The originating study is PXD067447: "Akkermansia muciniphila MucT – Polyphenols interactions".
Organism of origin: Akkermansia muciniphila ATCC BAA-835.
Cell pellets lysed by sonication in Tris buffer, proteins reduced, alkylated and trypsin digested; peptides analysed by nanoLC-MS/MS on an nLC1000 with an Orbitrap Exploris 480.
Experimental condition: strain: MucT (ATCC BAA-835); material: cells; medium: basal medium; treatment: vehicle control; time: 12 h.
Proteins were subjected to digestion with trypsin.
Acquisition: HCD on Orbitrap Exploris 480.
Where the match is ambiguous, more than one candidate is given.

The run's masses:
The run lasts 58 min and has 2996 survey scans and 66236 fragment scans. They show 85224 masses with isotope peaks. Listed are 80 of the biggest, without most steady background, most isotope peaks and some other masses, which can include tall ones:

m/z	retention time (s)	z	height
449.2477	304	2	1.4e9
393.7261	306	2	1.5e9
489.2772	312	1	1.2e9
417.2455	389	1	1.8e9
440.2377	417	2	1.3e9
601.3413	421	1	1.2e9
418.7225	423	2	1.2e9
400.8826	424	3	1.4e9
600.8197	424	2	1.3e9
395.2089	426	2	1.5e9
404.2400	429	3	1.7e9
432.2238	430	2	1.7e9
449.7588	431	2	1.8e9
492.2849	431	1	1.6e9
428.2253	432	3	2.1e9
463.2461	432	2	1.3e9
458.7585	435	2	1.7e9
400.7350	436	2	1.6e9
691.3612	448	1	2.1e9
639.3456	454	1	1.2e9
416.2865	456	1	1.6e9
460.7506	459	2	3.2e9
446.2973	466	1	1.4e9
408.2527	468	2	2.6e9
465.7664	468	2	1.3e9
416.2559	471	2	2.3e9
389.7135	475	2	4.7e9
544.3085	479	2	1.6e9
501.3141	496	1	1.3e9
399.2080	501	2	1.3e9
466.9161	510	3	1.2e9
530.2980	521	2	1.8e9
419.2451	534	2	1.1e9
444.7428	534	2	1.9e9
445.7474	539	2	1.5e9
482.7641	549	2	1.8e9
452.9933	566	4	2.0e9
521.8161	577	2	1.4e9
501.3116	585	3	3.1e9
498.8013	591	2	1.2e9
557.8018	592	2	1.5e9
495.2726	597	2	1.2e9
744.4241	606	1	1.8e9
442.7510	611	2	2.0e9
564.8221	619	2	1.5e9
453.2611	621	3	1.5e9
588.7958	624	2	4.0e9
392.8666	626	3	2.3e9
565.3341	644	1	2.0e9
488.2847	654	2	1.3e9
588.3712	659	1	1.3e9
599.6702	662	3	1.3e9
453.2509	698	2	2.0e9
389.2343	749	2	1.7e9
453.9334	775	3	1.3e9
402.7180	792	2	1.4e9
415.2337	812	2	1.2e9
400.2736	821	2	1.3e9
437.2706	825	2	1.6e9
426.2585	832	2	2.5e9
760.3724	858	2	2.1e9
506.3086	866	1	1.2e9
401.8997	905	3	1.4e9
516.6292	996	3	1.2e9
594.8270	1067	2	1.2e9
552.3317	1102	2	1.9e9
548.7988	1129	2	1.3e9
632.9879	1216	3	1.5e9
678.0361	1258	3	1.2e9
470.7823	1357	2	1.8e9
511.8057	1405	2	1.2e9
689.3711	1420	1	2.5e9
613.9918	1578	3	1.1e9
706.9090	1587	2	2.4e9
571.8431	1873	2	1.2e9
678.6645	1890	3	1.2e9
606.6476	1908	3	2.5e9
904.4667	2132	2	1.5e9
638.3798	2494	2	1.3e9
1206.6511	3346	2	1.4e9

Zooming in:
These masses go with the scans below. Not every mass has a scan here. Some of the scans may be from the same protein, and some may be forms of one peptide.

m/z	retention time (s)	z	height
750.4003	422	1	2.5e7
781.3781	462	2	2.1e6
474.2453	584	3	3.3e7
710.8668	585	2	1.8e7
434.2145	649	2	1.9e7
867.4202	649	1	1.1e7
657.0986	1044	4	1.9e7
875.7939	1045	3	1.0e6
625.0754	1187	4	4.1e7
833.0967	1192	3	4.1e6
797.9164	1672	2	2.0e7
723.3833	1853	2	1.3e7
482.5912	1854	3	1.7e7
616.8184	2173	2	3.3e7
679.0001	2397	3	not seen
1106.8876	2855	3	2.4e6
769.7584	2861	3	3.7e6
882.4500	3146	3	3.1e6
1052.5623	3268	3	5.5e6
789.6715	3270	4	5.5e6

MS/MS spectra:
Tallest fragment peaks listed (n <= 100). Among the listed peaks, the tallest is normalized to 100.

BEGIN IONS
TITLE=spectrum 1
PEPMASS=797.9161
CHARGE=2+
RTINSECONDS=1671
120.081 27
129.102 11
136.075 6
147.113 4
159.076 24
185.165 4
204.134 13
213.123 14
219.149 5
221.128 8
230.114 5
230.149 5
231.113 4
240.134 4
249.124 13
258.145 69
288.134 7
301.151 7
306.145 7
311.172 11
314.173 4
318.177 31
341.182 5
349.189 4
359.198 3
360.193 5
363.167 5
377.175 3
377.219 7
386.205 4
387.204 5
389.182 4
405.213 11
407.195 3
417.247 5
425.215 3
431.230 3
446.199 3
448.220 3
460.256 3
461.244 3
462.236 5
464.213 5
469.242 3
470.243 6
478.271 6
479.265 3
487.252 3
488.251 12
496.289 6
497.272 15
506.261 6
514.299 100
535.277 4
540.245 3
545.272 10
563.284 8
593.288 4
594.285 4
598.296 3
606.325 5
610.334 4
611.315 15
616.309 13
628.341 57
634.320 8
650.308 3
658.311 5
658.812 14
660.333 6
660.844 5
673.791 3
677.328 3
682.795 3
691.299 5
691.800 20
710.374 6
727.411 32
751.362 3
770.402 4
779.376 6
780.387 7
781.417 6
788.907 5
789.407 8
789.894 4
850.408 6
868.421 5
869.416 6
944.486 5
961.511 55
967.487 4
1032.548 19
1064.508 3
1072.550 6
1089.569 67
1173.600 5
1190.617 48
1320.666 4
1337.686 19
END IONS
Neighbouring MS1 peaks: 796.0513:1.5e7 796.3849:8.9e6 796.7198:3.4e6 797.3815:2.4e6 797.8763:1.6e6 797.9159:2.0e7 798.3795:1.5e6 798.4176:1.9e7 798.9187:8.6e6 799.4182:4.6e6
Identified fragments: 147.113: y1 +K | 204.134: y2 +G | 318.177: y3 +N | 417.247: y4 +V | 514.299: y5 +P | 628.341: y6 +N | 727.411: y7 +V | 961.511: y9 +YA | 1032.548: y10 +A | 1089.569: y11 +G | 1190.617: y12 +T | 1337.686: y13 +F | 159.076: b2 +TG | 258.145: b3 +V | 405.213: b4 +F | 506.261: b5 +T | 563.284: b6 +G | 634.320: b7 +A | 868.421: b9 +YA | 967.487: b10 +V | 129.102: y1-H2O | 301.151: y3-NH3 | 497.272: y5-NH3 | 611.315: y6-NH3 | 781.417: y8-NH3 | 944.486: y9-NH3 | 1072.550: y11-NH3 | 1173.600: y12-NH3 | 1320.666: y13-NH3 | 240.134: b3-H2O | 387.204: b4-H2O | 488.251: b5-H2O | 545.272: b6-H2O | 616.309: b7-H2O | 779.376: b8-H2O | 850.408: b9-H2O | 1064.508: b11-NH3 | 230.149: a3 | 377.219: a4 | 606.325: a7 | 788.907: prec-H2O^2 | 789.407: prec-NH3^2 | 221.128: internal FT-CO | 230.114: internal TGA | 231.113: internal FT-H2O | 249.124: internal FT | 288.134: internal FTG-H2O | 306.145: internal FTG | 311.172: internal VNP | 363.167: internal GAYA | 425.215: internal NPVN | 448.220: internal YAVN | 120.081: imm(F) | 136.075: imm(Y)
Best match: TGVFTGAYAVNPVNGK (0.99)
From: Leucine--tRNA ligase (leuS, B2UM29)

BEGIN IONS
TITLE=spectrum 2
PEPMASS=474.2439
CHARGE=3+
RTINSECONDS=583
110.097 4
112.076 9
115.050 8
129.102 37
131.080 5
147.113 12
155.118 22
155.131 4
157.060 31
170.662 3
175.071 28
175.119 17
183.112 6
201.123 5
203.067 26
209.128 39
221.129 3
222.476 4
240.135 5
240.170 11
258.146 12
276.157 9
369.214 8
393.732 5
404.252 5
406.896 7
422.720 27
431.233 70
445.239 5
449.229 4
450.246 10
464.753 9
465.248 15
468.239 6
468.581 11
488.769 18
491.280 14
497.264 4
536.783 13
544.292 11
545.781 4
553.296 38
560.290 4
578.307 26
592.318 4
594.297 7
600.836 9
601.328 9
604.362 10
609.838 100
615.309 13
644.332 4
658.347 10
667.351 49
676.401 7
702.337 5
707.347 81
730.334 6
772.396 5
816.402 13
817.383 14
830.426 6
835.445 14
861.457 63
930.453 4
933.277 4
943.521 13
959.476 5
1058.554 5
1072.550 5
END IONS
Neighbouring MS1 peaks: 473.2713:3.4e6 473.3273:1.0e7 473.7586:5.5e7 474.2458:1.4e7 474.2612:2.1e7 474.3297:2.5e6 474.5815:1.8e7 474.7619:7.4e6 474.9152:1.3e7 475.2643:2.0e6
Identified fragments: 147.113: y1 +K | 276.157: y2 +E | 404.252: y3 +K | 491.280: y4 +S | 604.362: y5 +L | 488.769: y8^2 +RTD | 553.296: y9^2 +E | 609.838: y10^2 +L | 406.896: y10^3 | 667.351: y11^2 +D | 445.239: y11^3 | 203.067: b2 +SD | 702.337: b6 | 817.383: b7 +D | 930.453: b8 +L | 129.102: y1-H2O | 258.146: y2-H2O | 544.292: y9-H2O^2 | 600.836: y10-H2O^2 | 601.328: y10-NH3^2 | 658.347: y11-H2O^2 | 175.071: a2 | 468.239: prec-H2O^3 | 468.581: prec-NH3^3
Best match: SDLERTDLSKEK (0.90)
From: Leucine--tRNA ligase (leuS, B2UM29)

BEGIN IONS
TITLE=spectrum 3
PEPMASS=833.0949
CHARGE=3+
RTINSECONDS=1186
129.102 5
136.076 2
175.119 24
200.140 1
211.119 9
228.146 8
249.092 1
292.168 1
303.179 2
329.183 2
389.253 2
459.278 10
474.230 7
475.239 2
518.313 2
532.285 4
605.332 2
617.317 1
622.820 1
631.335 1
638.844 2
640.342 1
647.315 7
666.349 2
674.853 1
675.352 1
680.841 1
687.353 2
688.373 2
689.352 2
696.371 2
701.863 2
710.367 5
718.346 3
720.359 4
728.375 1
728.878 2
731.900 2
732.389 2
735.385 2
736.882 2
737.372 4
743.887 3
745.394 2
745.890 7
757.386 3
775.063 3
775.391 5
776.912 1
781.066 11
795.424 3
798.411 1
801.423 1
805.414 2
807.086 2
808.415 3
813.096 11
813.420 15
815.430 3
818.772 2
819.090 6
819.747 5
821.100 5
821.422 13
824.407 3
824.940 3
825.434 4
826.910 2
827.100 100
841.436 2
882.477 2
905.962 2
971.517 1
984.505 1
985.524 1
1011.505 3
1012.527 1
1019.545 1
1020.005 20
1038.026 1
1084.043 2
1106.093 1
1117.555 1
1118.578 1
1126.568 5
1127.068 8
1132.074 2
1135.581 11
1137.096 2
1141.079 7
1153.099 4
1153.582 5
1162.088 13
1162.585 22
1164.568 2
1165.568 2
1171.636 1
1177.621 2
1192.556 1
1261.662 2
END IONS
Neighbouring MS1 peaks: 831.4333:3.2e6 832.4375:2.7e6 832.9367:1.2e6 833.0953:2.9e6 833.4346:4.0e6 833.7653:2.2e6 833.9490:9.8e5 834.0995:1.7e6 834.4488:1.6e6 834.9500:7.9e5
Identified fragments: 175.119: y1 +R | 459.278: y3 +QR | 743.887: y12^2 | 808.415: y13^2 +E | 1135.581: y19^2 | 757.386: y19^3 | 228.146: b2 +AR | 640.342: b6 | 882.477: b8 +LE | 1011.505: b9 +E | 776.912: b14^2 | 841.436: b15^2 +E | 905.962: b16^2 +E | 1020.005: b18^2 +ID | 1084.043: b19^2 +Q | 1162.088: b20^2 +R | 798.411: y6-H2O | 735.385: y12-NH3^2 | 1126.568: y19-H2O^2 | 1127.068: y19-NH3^2 | 211.119: b2-NH3 | 1153.099: b20-H2O^2 | 1153.582: b20-NH3^2 | 827.100: prec-H2O^3 | 1162.585: b20^2 M+1
Best match: ARPVSELEEQGLSREEIDQRR (0.99)
From: Leucine--tRNA ligase (leuS, B2UM29)

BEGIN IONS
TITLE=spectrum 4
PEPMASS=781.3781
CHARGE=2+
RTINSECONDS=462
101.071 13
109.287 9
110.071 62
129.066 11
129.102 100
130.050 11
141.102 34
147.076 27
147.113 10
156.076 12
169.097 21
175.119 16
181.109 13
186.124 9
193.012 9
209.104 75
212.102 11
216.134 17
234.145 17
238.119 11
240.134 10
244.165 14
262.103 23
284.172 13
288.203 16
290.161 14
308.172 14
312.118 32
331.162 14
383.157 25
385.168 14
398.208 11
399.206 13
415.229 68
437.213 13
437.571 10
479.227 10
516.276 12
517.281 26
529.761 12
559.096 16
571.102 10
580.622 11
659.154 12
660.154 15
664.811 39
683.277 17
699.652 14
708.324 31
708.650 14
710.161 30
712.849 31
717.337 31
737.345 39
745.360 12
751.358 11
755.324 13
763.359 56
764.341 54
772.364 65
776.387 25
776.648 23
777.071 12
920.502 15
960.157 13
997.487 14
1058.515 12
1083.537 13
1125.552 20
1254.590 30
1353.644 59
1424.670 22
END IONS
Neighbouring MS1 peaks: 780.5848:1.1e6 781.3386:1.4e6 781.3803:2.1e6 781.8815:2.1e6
Identified fragments: 147.113: y1 +K | 234.145: y2 +S | 479.227: y4 +C(pam)A | 997.487: y8 | 1125.552: y9 +Q | 1254.590: y10 +E | 1353.644: y11 +V | 712.849: y12^2 +A | 209.104: b2 +HA | 308.172: b3 +V | 437.213: b4 +E | 1083.537: b9 | 664.811: b11^2 +C(pam)A | 708.324: b12^2 +S | 129.102: y1-H2O | 216.134: y2-H2O | 290.161: b3-H2O | 181.109: a2 | 772.364: prec-H2O^2 | 101.071: imm(Q) | 110.071: imm(H)
Best match: HAVEQYRAQC(pam)ASK (0.75); else another sequence or form (0.25)
From: Leucine--tRNA ligase (leuS, B2UM29), if the peptide is right

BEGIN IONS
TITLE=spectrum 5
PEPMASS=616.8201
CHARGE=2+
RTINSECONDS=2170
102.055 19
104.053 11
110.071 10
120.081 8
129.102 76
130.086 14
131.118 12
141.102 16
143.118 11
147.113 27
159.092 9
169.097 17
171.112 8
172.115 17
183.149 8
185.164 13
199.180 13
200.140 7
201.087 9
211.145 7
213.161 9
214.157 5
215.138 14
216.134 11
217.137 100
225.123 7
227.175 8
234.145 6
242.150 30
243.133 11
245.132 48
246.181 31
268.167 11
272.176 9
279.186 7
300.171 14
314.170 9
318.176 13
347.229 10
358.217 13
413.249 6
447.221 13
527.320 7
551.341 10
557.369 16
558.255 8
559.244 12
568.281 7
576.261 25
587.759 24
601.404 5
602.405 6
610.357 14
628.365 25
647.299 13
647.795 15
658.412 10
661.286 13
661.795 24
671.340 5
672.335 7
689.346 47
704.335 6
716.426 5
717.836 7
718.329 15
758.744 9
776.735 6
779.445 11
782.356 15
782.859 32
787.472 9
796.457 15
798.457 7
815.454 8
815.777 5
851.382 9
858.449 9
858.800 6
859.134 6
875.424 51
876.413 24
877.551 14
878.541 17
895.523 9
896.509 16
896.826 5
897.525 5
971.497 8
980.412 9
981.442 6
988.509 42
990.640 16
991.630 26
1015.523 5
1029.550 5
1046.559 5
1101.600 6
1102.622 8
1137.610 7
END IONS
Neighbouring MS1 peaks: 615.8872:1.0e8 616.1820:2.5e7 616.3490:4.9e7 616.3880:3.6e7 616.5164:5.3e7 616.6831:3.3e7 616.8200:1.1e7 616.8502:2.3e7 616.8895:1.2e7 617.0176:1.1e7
Identified fragments: 147.113: y1 +K | 318.176: y3 +NG | 447.221: y4 +E | 576.261: y5 +E | 689.346: y6 +L | 875.424: y7 +W | 988.509: y8 +L | 1101.600: y9 +I | 245.132: b2 +MI | 358.217: b3 +L | 129.102: y1-H2O | 130.086: y1-NH3 | 558.255: y5-H2O | 671.340: y6-H2O | 217.137: a2 | 102.055: imm(E) | 104.053: imm(M) | 159.092: imm(W)
Best match: MILWLEENGK (0.99)
From: Leucine--tRNA ligase (leuS, B2UM29)

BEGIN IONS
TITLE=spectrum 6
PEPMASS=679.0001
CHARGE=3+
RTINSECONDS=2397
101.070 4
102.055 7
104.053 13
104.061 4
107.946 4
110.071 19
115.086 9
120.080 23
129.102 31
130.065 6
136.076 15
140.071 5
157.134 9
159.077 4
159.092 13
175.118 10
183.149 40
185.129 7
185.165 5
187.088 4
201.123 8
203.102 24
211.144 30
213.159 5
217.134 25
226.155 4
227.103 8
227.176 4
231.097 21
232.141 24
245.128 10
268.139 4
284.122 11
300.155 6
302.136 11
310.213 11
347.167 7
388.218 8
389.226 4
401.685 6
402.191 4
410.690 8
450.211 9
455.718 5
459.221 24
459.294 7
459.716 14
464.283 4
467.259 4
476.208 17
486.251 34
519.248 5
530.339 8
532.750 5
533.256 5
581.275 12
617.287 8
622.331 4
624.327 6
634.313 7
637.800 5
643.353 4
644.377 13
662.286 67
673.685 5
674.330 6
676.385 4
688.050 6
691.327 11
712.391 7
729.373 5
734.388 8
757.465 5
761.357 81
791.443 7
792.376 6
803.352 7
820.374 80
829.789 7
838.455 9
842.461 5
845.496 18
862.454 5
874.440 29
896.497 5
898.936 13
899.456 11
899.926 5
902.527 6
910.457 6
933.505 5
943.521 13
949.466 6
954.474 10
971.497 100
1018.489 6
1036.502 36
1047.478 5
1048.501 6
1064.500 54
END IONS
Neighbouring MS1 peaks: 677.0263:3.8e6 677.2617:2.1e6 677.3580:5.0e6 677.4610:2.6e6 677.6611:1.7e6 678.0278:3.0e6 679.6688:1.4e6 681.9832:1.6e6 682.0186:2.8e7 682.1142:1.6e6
Identified fragments: 175.118: y1 +R | 232.141: y2 +G | 347.167: y3 +D | 476.208: y4 +E | 662.286: y5 +W | 761.357: y6 +V | 874.440: y7 +I | 971.497: y8 +P | 486.251: y8^2 | 634.313: b4 | 691.327: b5 +G | 820.374: b6 +E | 410.690: b6^2 | 459.221: b7^2 +P | 1064.500: b8 +F | 532.750: b8^2 | 581.275: b9^2 +P | 954.474: y8-NH3 | 268.139: b2-NH3 | 617.287: b4-NH3 | 803.352: b6-NH3 | 401.685: b6-H2O^2 | 450.211: b7-H2O^2 | 1047.478: b8-NH3 | 101.070: a1 | 792.376: a6 | 1036.502: a8 | 183.149: internal PI-CO | 185.165: internal IV-CO | 211.144: internal PI | 213.159: internal IV | 217.134: internal PF-CO | 227.103: internal EP | 245.128: internal PF | 284.122: internal GEP | 310.213: internal PIV | 102.055: imm(E) | 120.080: imm(F) | 136.076: imm(Y) | 159.092: imm(W) | 533.256: b8^2 M+1
Best match: QRYWGEPFPIVWEDGR (0.99)
From: Leucine--tRNA ligase (leuS, B2UM29)

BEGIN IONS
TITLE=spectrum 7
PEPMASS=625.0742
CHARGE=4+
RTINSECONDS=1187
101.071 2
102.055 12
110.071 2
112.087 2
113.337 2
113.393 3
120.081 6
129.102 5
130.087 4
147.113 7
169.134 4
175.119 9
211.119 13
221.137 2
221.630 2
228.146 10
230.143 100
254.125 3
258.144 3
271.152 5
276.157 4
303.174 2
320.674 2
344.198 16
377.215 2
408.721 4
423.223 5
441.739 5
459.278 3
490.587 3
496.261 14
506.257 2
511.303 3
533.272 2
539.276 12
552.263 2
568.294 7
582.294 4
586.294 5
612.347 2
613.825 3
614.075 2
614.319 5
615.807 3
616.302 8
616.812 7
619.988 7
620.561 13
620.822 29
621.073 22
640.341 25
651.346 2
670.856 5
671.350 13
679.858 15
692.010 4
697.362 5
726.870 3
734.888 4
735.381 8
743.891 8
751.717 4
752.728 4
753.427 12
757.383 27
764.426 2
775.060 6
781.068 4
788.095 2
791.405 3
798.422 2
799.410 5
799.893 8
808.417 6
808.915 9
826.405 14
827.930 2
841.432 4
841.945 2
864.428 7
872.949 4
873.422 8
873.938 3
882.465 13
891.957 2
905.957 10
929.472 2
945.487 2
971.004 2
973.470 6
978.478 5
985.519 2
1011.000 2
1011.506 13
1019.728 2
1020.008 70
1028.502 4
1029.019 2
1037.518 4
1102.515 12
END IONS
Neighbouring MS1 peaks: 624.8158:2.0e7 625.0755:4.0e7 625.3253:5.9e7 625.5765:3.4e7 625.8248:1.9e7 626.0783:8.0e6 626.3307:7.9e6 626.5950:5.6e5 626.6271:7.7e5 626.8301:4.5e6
The same neutral mass as scan 3, in a different charge state and at about the same time. Recurring here: that scan's b15^2, b16^2, b18^2, y1, y3, y12^2, y13^2 and y19^3.
Identified fragments: 175.119: y1 +R | 459.278: y3 +QR | 230.143: y3^2 | 344.198: y5^2 +ID | 408.721: y6^2 +E | 945.487: y7 +E | 651.346: y10^2 +LSR | 679.858: y11^2 +G | 743.891: y12^2 +Q | 496.261: y12^3 | 808.417: y13^2 +E | 539.276: y13^3 | 872.949: y14^2 +E | 582.294: y14^3 | 929.472: y15^2 +L | 619.988: y15^3 | 1037.518: y17^2 +SE | 692.010: y17^3 | 757.383: y19^3 +PV | 568.294: y19^4 | 228.146: b2 +AR | 511.303: b5 +PVS | 640.341: b6 +E | 320.674: b6^2 | 753.427: b7 +L | 377.215: b7^2 | 882.465: b8 +E | 441.739: b8^2 | 1011.506: b9 +E | 506.257: b9^2 | 841.432: b15^2 | 905.957: b16^2 +E | 1020.008: b18^2 +ID | 775.060: b20^3 +QR | 221.630: y3-NH3^2 | 798.422: y6-H2O | 799.410: y6-NH3 | 586.294: y9-NH3^2 | 670.856: y11-H2O^2 | 671.350: y11-NH3^2 | 734.888: y12-H2O^2 | 735.381: y12-NH3^2 | 799.893: y13-NH3^2 | 864.428: y14-NH3^2 | 1028.502: y17-H2O^2 | 211.119: b2-NH3 | 1011.000: b18-H2O^2 | 612.347: a6 | 620.561: prec-H2O^4 | 620.822: prec-NH3^4 | 258.144: internal GLS | 101.071: imm(Q) | 102.055: imm(E) | 112.087: imm(R-NH3) | 621.073: prec-NH3^4 M+1 | 808.915: y13^2 M+1
Best match: ARPVSELEEQGLSREEIDQRR (0.99)
From: Leucine--tRNA ligase (leuS, B2UM29)

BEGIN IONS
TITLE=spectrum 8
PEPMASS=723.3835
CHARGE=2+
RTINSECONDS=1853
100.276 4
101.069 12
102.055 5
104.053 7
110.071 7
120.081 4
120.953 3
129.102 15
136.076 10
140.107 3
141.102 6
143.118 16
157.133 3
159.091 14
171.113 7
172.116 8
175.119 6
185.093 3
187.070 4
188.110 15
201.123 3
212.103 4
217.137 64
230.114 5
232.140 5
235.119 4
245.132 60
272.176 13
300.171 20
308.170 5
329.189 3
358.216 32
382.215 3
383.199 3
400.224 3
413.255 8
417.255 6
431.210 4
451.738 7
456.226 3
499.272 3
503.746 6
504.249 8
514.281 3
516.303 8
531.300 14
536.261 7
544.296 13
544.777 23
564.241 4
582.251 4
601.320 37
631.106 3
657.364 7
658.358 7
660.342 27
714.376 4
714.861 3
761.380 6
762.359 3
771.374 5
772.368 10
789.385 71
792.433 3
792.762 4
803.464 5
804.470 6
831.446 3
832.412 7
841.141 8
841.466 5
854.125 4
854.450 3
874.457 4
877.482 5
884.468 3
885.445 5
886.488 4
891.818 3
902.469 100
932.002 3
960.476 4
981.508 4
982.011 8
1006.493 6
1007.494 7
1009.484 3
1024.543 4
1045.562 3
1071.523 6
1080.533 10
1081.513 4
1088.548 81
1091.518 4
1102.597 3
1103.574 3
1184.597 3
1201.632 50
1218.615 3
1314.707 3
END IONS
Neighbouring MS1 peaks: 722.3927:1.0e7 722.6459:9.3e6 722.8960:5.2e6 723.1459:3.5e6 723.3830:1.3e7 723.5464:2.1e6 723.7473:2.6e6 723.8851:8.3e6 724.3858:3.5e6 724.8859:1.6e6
Compared with scan 5, the neutral mass is about 213.13 Da heavier. Shared peaks include scan 5's b2 and b3. Shifted by that mass: that scan's y3 to 531.300 (y5 here), y4 to 660.342 (y6 here), y5 to 789.385 (y7 here), y6 to 902.469 (y8 here), y7 to 1088.548 (y9 here).
Identified fragments: 175.119: y1 +R | 232.140: y2 +G | 417.255: y4 +GK | 531.300: y5 +N | 660.342: y6 +E | 789.385: y7 +E | 902.469: y8 +L | 451.738: y8^2 | 1088.548: y9 +W | 544.777: y9^2 | 1201.632: y10 +L | 601.320: y10^2 | 1314.707: y11 +I | 245.132: b2 +MI | 358.216: b3 +L | 544.296: b4 +W | 771.374: y7-H2O | 885.445: y8-NH3 | 1071.523: y9-NH3 | 536.261: y9-NH3^2 | 1184.597: y10-NH3 | 217.137: a2 | 516.303: a4 | 714.376: prec-H2O^2 | 272.176: internal LW-CO | 300.171: internal LW | 413.255: internal ILW | 102.055: imm(E) | 104.053: imm(M) | 159.091: imm(W)
Best match: MILWLEENGKGR (0.99)
From: Leucine--tRNA ligase (leuS, B2UM29)

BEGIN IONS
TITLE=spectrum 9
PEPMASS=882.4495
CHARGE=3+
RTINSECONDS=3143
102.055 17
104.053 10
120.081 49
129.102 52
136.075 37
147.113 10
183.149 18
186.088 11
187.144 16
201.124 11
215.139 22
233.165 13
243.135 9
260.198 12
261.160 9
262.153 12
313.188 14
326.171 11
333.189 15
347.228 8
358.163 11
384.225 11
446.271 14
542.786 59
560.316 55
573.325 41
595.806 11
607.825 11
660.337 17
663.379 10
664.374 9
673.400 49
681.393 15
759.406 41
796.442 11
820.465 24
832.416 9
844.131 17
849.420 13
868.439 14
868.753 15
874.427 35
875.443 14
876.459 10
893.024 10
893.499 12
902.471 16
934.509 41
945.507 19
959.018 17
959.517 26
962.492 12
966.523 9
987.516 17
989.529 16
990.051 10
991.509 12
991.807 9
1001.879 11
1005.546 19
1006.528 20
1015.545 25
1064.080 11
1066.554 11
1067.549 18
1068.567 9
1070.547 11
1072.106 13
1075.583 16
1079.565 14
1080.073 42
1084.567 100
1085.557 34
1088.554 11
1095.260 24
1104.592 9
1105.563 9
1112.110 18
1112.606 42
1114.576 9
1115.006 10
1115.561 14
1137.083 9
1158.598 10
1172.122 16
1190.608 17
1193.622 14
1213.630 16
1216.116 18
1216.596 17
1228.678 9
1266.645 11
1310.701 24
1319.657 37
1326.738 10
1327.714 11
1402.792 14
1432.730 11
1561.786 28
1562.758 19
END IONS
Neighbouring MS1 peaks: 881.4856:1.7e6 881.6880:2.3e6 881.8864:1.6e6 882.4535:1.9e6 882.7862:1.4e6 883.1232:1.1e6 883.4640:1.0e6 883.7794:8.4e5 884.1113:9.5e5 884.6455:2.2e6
Identified fragments: 147.113: y1 +K | 260.198: y2 +I | 347.228: y3 +S | 573.325: y5 +PE | 759.406: y6 +W | 874.427: y7 +D | 987.516: y8 +L | 1084.567: y9 +P | 542.786: y9^2 | 1213.630: y10 +E | 1158.598: y19^2 | 1216.116: y20^2 +D | 1266.645: y21^2 +T | 215.139: b2 +IT | 849.420: b7 | 962.492: b8 +L | 1075.583: b9 +I | 1190.608: b10 +D | 595.806: b10^2 | 1319.657: b11 +E | 660.337: b11^2 | 1432.730: b12 +L | 1561.786: b13 +E | 1085.557: b18^2 | 129.102: y1-H2O | 1066.554: y9-H2O | 1067.549: y9-NH3 | 1068.567: y18-NH3^2 | 187.144: a2 | 876.459: prec-H2O^3 | 326.171: internal PLD | 358.163: internal IDE | 102.055: imm(E) | 136.075: imm(Y)
Best match: ITDYAERLIDELEPLDWPESIK (0.99)
From: Leucine--tRNA ligase (leuS, B2UM29)

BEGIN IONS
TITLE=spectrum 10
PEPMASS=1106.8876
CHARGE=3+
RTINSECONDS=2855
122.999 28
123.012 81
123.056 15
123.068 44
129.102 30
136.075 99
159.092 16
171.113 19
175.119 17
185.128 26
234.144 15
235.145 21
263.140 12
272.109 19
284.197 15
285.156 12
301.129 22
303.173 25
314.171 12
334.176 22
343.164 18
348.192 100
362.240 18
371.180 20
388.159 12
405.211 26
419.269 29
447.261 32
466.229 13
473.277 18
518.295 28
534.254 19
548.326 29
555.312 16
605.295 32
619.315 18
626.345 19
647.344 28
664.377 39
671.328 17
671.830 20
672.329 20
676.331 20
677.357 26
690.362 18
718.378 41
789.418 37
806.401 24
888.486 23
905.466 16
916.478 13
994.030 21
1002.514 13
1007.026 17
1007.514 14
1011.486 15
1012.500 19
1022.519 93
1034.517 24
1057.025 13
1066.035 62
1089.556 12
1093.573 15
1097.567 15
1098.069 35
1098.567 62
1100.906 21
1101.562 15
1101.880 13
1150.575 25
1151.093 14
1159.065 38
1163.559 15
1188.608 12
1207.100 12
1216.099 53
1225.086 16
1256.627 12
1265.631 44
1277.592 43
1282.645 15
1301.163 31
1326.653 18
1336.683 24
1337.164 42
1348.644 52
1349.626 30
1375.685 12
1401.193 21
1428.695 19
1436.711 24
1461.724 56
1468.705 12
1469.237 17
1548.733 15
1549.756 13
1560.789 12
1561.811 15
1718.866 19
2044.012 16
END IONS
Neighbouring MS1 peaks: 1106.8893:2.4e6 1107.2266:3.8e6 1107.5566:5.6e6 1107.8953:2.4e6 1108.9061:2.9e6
Identified fragments: 234.144: y2 +SK | 362.240: y3 +K | 548.326: y4 +W | 677.357: y5 +E | 806.401: y6 +E | 905.466: y7 +V | 1034.517: y8 +E | 1163.559: y9 +E | 1277.592: y10 +N | 1348.644: y11 +A | 1461.724: y12 +L | 1560.789: y13 +V | 1718.866: y15 +GT | 916.478: y16^2 +L | 2044.012: y18 +PD | 1022.519: y18^2 | 1066.035: y19^2 +S | 1159.065: y20^2 +W | 1216.099: y21^2 +N | 1265.631: y22^2 +V | 1301.163: y23^2 +A | 1336.683: y24^2 +A | 1401.193: y25^2 +E | 1436.711: y26^2 +A | 185.128: b2 +LA | 348.192: b3 +Y | 447.261: b4 +V | 518.295: b5 +A | 647.344: b6 +E | 718.378: b7 +A | 789.418: b8 +A | 888.486: b9 +V | 1002.514: b10 +N | 1188.608: b11 +W | 129.102: y1-H2O | 1057.025: y19-H2O^2 | 1150.575: y20-NH3^2 | 1207.100: y21-H2O^2 | 1256.627: y22-H2O^2 | 419.269: a4 | 1100.906: prec-H2O^3 | 171.113: internal VA | 235.145: internal YV-CO | 263.140: internal YV | 284.197: internal VLA | 285.156: internal AVN | 301.129: internal NW | 334.176: internal AYV | 343.164: internal AEAA | 136.075: imm(Y) | 159.092: imm(W)
Best match: LAYVAEAAVNWSPDLGTVLANEEVEEWKSK (0.99)
From: Leucine--tRNA ligase (leuS, B2UM29)

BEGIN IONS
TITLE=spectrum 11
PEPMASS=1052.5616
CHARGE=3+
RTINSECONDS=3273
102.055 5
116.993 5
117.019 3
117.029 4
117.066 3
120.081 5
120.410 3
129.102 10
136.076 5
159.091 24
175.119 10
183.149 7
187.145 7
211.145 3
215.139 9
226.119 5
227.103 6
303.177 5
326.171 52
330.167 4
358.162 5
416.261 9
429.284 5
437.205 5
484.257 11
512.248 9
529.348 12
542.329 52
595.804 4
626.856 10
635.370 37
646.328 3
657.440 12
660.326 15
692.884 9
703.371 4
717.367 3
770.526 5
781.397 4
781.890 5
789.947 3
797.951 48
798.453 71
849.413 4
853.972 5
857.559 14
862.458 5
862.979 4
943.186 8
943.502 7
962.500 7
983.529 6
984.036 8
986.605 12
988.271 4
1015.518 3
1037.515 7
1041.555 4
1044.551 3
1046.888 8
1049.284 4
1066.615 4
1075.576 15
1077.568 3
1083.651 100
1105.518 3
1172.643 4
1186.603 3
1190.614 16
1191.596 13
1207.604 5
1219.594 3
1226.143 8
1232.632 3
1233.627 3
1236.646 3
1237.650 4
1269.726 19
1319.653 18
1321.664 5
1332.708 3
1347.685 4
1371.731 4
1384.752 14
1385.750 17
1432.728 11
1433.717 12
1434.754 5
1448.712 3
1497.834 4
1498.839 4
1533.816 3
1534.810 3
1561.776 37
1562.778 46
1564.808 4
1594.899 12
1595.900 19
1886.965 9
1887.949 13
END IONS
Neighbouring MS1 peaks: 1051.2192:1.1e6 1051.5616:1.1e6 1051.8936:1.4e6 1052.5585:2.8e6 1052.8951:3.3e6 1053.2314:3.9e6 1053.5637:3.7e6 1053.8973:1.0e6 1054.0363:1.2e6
Compared with scan 9, this peptide measures about 510.34 Da heavier. The peaks in common include scan 9's b8, b9, b10, b10^2, b11, b11^2, b12 and b13. Moved by the same mass: that scan's y1 to 657.440 (y5 here), y2 to 770.526 (y6 here), y3 to 857.559 (y7 here), y5 to 1083.651 (y9 here), y6 to 1269.726 (y10 here).
Identified fragments: 175.119: y1 +R | 303.177: y2 +Q | 416.261: y3 +L | 529.348: y4 +L | 657.440: y5 +K | 770.526: y6 +I | 857.559: y7 +S | 429.284: y7^2 | 986.605: y8 +E | 1083.651: y9 +P | 542.329: y9^2 | 1269.726: y10 +W | 635.370: y10^2 | 1384.752: y11 +D | 692.884: y11^2 | 1497.834: y12 +L | 1594.899: y13 +P | 797.951: y13^2 | 862.458: y14^2 +E | 983.529: y16^2 +EL | 215.139: b2 +IT | 330.167: b3 +D | 849.413: b7 | 962.500: b8 +L | 1075.576: b9 +I | 1190.614: b10 +D | 595.804: b10^2 | 1319.653: b11 +E | 660.326: b11^2 | 1432.728: b12 +L | 1561.776: b13 +E | 781.397: b13^2 | 1886.965: b16 +PLD | 1066.615: y9-NH3 | 626.856: y10-NH3^2 | 853.972: y14-NH3^2 | 187.145: a2 | 1046.888: prec-NH3^3 | 183.149: internal PL-CO | 211.145: internal PL | 227.103: internal EP | 326.171: internal PLD | 358.162: internal IDE | 512.248: internal PLDW | 102.055: imm(E) | 136.076: imm(Y) | 159.091: imm(W) | 798.453: y13^2 M+1 | 984.036: y16^2 M+1 | 1385.750: y11 M+1 | 1498.839: y12 M+1 | 1562.778: b13 M+1 | 1595.900: y13 M+1
Best match: ITDYAERLIDELEPLDWPESIKLLQR (0.99)
From: Leucine--tRNA ligase (leuS, B2UM29)

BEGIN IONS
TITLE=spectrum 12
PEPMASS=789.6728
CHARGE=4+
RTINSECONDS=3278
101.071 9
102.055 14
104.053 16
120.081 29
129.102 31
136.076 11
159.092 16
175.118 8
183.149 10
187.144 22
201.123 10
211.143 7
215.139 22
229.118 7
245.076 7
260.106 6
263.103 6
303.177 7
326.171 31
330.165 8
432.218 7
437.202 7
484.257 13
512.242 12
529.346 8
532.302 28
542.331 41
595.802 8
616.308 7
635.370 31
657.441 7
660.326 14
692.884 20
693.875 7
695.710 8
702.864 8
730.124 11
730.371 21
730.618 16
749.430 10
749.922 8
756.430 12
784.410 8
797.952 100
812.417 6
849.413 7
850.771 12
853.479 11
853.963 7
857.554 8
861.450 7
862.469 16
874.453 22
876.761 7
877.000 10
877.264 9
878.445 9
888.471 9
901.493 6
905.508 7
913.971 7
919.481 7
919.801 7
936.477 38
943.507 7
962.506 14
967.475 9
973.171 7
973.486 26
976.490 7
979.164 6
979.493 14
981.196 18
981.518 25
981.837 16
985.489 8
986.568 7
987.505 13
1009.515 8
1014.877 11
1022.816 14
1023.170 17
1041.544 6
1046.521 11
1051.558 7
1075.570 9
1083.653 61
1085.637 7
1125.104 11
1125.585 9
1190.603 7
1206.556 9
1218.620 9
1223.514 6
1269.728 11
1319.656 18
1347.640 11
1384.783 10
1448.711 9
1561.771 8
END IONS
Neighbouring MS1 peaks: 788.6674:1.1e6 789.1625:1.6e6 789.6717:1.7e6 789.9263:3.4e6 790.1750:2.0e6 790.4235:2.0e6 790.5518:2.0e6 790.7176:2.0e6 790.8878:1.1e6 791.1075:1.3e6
Same neutral mass as scan 11, in a different charge state and at about the same time. Shared peaks include that scan's y9, y9^2, y10, y10^2, y11, y11^2, y13^2 and y14^2.
Identified fragments: 175.118: y1 +R | 303.177: y2 +Q | 529.346: y4 +LL | 657.441: y5 +K | 857.554: y7 +SI | 1083.653: y9 +PE | 542.331: y9^2 | 1269.728: y10 +W | 635.370: y10^2 | 1384.783: y11 +D | 692.884: y11^2 | 749.430: y12^2 +L | 797.952: y13^2 +P | 532.302: y13^3 | 862.469: y14^2 +E | 888.471: y22^3 | 981.196: y24^3 +DY | 1014.877: y25^3 +T | 215.139: b2 +IT | 330.165: b3 +D | 849.413: b7 | 962.506: b8 +L | 1075.570: b9 +I | 1190.603: b10 +D | 595.802: b10^2 | 1319.656: b11 +E | 660.326: b11^2 | 1561.771: b13 +LE | 853.479: y14-H2O^2 | 853.963: y14-NH3^2 | 187.144: a2 | 183.149: internal PL-CO | 201.123: internal SI | 211.143: internal PL | 229.118: internal ID | 245.076: internal DE | 326.171: internal PLD | 101.071: imm(Q) | 102.055: imm(E) | 136.076: imm(Y) | 159.092: imm(W)
Best match: ITDYAERLIDELEPLDWPESIKLLQR (0.99)
From: Leucine--tRNA ligase (leuS, B2UM29)

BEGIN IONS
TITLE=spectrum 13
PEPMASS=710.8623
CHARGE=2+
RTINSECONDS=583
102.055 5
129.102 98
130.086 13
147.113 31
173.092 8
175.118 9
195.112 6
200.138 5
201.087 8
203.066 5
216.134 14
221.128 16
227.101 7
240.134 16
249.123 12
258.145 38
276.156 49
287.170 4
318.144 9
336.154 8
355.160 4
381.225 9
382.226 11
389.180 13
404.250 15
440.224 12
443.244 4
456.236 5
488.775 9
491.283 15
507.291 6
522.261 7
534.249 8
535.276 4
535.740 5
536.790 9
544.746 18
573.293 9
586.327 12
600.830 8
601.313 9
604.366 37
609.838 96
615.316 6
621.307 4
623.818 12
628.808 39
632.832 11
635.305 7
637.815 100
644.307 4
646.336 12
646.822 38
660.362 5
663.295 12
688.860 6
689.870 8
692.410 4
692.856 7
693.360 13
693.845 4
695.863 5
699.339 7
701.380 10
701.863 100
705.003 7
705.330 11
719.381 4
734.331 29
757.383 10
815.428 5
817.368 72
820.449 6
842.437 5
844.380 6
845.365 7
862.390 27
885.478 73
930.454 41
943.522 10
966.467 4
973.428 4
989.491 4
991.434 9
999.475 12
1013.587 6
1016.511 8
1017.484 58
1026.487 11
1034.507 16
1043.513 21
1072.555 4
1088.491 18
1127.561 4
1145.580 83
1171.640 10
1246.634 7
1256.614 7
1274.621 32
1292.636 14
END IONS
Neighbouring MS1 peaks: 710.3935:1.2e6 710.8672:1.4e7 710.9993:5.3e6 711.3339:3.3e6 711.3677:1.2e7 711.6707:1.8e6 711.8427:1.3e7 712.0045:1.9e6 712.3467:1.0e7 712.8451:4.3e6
The same neutral mass as scan 2, in a different charge state and at about the same time. Recurring here: that scan's b8, y1, y2, y3, y4, y5, y8^2 and y10^2.
Identified fragments: 147.113: y1 +K | 276.156: y2 +E | 404.250: y3 +K | 491.283: y4 +S | 604.366: y5 +L | 488.775: y8^2 +RTD | 609.838: y10^2 +LE | 203.066: b2 +SD | 817.368: b7 | 930.454: b8 +L | 1017.484: b9 +S | 1145.580: b10 +K | 573.293: b10^2 | 1274.621: b11 +E | 637.815: b11^2 | 129.102: y1-H2O | 130.086: y1-NH3 | 258.145: y2-H2O | 701.380: y6-H2O | 600.830: y10-H2O^2 | 999.475: b9-H2O | 1127.561: b10-H2O | 1256.614: b11-H2O | 628.808: b11-H2O^2 | 989.491: a9 | 1246.634: a11 | 701.863: prec-H2O^2 | 216.134: internal SK | 102.055: imm(E)
Best match: SDLERTDLSKEK (0.90)
From: Leucine--tRNA ligase (leuS, B2UM29)
Likely also present: AEIDREKSNPEQAEEETR, charge 3, m/z 711.00; its peaks: 175.118: y1 | 201.087: b2 | 534.249: y4 | 663.295: y5 | 734.331: y6 | 842.437: b7 | 862.390: y7 | 991.434: y8 | 1043.513: b9 | 1088.491: y9

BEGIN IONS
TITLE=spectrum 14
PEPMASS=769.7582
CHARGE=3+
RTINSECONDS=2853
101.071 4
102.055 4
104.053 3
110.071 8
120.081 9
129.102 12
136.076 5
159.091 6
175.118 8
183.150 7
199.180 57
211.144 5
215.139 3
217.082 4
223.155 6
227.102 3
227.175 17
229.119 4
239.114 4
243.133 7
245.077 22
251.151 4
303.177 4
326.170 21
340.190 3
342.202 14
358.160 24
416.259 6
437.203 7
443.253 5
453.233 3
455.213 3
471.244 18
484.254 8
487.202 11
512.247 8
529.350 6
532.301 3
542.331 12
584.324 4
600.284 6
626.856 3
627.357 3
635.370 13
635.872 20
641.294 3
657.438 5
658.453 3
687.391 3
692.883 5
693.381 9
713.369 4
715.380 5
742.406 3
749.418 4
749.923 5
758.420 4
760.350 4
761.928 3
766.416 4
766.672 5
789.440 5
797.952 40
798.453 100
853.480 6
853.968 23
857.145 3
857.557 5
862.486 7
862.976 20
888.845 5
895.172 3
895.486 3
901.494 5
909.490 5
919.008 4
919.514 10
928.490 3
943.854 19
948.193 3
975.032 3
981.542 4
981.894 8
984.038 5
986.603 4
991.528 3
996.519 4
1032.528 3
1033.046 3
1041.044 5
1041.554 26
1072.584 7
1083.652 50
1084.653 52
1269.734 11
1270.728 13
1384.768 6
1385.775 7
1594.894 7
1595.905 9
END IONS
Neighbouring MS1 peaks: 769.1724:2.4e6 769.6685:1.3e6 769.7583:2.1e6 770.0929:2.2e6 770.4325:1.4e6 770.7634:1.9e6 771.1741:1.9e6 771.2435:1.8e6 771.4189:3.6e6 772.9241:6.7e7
Compared with scan 12, the neutral mass is about 848.41 Da lighter. Recurring here: that scan's y9^2, y10, y10^2, y11, y11^2, y12^2, y13^2 and y14^2. Shifted by that mass: scan 12's b10 to 342.202 (b3 here), b11 to 471.244 (b4 here), b13 to 713.369 (b6 here).
Identified fragments: 175.118: y1 +R | 303.177: y2 +Q | 416.259: y3 +L | 529.350: y4 +L | 657.438: y5 +K | 857.557: y7 +SI | 986.603: y8 +E | 1083.652: y9 +P | 542.331: y9^2 | 1269.734: y10 +W | 635.370: y10^2 | 1384.768: y11 +D | 692.883: y11^2 | 749.418: y12^2 +L | 1594.894: y13 +P | 797.952: y13^2 | 862.486: y14^2 +E | 919.008: y15^2 +L | 1041.044: y17^2 +DE | 227.175: b2 +LI | 342.202: b3 +D | 471.244: b4 +E | 584.324: b5 +L | 713.369: b6 +E | 626.856: y10-NH3^2 | 789.440: y13-NH3^2 | 853.480: y14-H2O^2 | 853.968: y14-NH3^2 | 975.032: y16-NH3^2 | 1032.528: y17-NH3^2 | 453.233: b4-H2O | 199.180: a2 | 443.253: a4 | 326.170: internal PLD | 340.190: internal LEP | 358.160: internal IDE | 455.213: internal EPLD | 487.202: internal DELE | 512.247: internal PLDW | 101.071: imm(Q) | 102.055: imm(E) | 159.091: imm(W) | 627.357: y10-NH3^2 M+1 | 635.872: y10^2 M+1 | 749.923: y12^2 M+1 | 1084.653: y9 M+1 | 1270.728: y10 M+1 | 1385.775: y11 M+1 | 1595.905: y13 M+1
Best match: LIDELEPLDWPESIKLLQR (0.99)
From: Leucine--tRNA ligase (leuS, B2UM29)

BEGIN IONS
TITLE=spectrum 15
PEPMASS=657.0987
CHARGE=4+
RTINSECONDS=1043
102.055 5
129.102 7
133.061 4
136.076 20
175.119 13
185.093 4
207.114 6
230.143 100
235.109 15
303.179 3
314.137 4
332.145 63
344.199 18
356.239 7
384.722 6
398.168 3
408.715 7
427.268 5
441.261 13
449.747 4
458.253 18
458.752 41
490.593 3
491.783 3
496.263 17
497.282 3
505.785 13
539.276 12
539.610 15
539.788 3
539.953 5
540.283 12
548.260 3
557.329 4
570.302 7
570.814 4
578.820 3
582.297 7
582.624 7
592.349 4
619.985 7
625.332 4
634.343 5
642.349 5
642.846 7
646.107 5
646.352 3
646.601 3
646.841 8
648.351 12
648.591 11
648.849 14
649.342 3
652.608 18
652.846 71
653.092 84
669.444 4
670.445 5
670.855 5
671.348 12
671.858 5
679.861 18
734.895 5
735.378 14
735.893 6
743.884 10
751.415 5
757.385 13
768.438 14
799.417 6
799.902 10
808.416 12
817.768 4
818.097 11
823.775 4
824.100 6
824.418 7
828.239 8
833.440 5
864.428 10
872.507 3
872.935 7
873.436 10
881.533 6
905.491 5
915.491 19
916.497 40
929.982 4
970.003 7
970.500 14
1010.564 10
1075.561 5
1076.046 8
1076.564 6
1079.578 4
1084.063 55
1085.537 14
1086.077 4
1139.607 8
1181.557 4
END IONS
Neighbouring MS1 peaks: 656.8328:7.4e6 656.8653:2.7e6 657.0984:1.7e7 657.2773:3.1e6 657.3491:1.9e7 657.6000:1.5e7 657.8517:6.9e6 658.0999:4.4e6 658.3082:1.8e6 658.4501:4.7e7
Relative to scan 7, the neutral mass is about 128.10 Da heavier. The peaks in common include that scan's y12^2, y12^3, y13^2, y13^3, y14^2, y14^3, y15^3 and y19^3. Moved by the same mass, divided by the ion's charge: that scan's b2 to 356.239 (b3 here), b6 to 768.438 (b7 here), b6^2 to 384.722 (b7^2 here), b7 to 881.533 (b8 here), b7^2 to 441.261 (b8^2 here).
Identified fragments: 175.119: y1 +R | 230.143: y3^2 +QR | 344.199: y5^2 +ID | 408.715: y6^2 +E | 679.861: y11^2 | 743.884: y12^2 +Q | 496.263: y12^3 | 808.416: y13^2 +E | 539.276: y13^3 | 872.935: y14^2 +E | 582.297: y14^3 | 619.985: y15^3 +L | 757.385: y19^3 | 356.239: b3 +KAR | 768.438: b7 | 384.722: b7^2 | 881.533: b8 +L | 441.261: b8^2 | 1010.564: b9 +E | 505.785: b9^2 | 1139.607: b10 +E | 570.302: b10^2 | 634.343: b11^2 +Q | 970.003: b17^2 | 1084.063: b19^2 +ID | 817.768: b21^3 +QR | 799.417: y6-NH3 | 642.349: y10-H2O^2 | 642.846: y10-NH3^2 | 670.855: y11-H2O^2 | 671.348: y11-NH3^2 | 734.895: y12-H2O^2 | 735.378: y12-NH3^2 | 799.902: y13-NH3^2 | 864.428: y14-NH3^2 | 751.415: b7-NH3 | 625.332: b11-H2O^2 | 652.846: prec-NH3^4 | 102.055: imm(E) | 539.610: y13^3 M+1 | 653.092: prec-NH3^4 M+1 | 818.097: b21^3 M+1 | 873.436: y14^2 M+1 | 970.500: b17^2 M+1
Best match: KARPVSELEEQGLSREEIDQRR (0.90)
From: Leucine--tRNA ligase (leuS, B2UM29)

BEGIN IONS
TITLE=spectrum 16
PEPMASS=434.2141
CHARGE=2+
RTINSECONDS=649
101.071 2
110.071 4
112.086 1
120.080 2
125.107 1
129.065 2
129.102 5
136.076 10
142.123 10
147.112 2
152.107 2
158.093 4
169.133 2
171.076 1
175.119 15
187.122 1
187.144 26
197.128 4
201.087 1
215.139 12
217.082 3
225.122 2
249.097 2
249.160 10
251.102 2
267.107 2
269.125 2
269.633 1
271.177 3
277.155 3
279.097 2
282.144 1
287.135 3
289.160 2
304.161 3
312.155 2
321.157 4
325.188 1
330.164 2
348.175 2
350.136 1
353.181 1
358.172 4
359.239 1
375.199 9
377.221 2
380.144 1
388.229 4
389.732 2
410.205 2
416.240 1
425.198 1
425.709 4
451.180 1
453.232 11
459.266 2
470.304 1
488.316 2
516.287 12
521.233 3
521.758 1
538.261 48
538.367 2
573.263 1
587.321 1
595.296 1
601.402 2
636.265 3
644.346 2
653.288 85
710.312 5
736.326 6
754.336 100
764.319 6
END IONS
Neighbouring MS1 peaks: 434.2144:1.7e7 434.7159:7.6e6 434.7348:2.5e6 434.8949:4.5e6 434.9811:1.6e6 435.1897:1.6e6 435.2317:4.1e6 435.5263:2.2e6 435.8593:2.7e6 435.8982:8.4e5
Compared with scan 12, the neutral mass is about 2288.25 Da lighter. Recurring here: that scan's b2, b3 and y1.
Identified fragments: 175.119: y1 +R | 304.161: y2 +E | 375.199: y3 +A | 538.261: y4 +Y | 269.633: y4^2 | 653.288: y5 +D | 754.336: y6 +T | 215.139: b2 +IT | 330.164: b3 +D | 158.093: y1-NH3 | 287.135: y2-NH3 | 358.172: y3-NH3 | 521.233: y4-NH3 | 636.265: y5-NH3 | 736.326: y6-H2O | 197.128: b2-H2O | 312.155: b3-H2O | 187.144: a2 | 201.087: internal AE | 217.082: internal TD | 251.102: internal DY-CO | 279.097: internal DY | 350.136: internal DYA | 380.144: internal TDY | 451.180: internal TDYA | 112.086: imm(R-NH3) | 136.076: imm(Y)
Best match: ITDYAER (0.99)
From: Leucine--tRNA ligase (leuS, B2UM29)

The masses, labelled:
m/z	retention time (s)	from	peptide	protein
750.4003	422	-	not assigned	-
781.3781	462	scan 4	HAVEQYRAQC(pam)ASK (uncertain)	leuS, if the peptide is right
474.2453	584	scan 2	SDLERTDLSKEK	leuS
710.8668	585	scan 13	SDLERTDLSKEK	leuS
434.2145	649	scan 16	ITDYAER	leuS
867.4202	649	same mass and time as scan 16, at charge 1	ITDYAER	leuS
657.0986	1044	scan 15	KARPVSELEEQGLSREEIDQRR	leuS
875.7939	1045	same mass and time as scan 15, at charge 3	KARPVSELEEQGLSREEIDQRR	leuS
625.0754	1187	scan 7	ARPVSELEEQGLSREEIDQRR	leuS
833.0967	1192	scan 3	ARPVSELEEQGLSREEIDQRR	leuS
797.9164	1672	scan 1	TGVFTGAYAVNPVNGK	leuS
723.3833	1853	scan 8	MILWLEENGKGR	leuS
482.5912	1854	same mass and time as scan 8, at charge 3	MILWLEENGKGR	leuS
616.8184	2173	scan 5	MILWLEENGK	leuS
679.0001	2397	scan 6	QRYWGEPFPIVWEDGR	leuS
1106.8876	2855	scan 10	LAYVAEAAVNWSPDLGTVLANEEVEEWKSK	leuS
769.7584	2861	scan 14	LIDELEPLDWPESIKLLQR	leuS
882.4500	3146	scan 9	ITDYAERLIDELEPLDWPESIK	leuS
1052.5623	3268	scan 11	ITDYAERLIDELEPLDWPESIKLLQR	leuS
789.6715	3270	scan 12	ITDYAERLIDELEPLDWPESIKLLQR	leuS

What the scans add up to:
- Scans 1, 2, 3, 5, 6, 7, 8, 9, 10, 11, 12, 13, 14, 15 and 16: 12 peptides of Leucine--tRNA ligase (leuS, B2UM29). These scans cover residues 164-215, 231-256, 324-351, 432-443 and 458-473 of its 857 residues. Scan 4 may belong here too.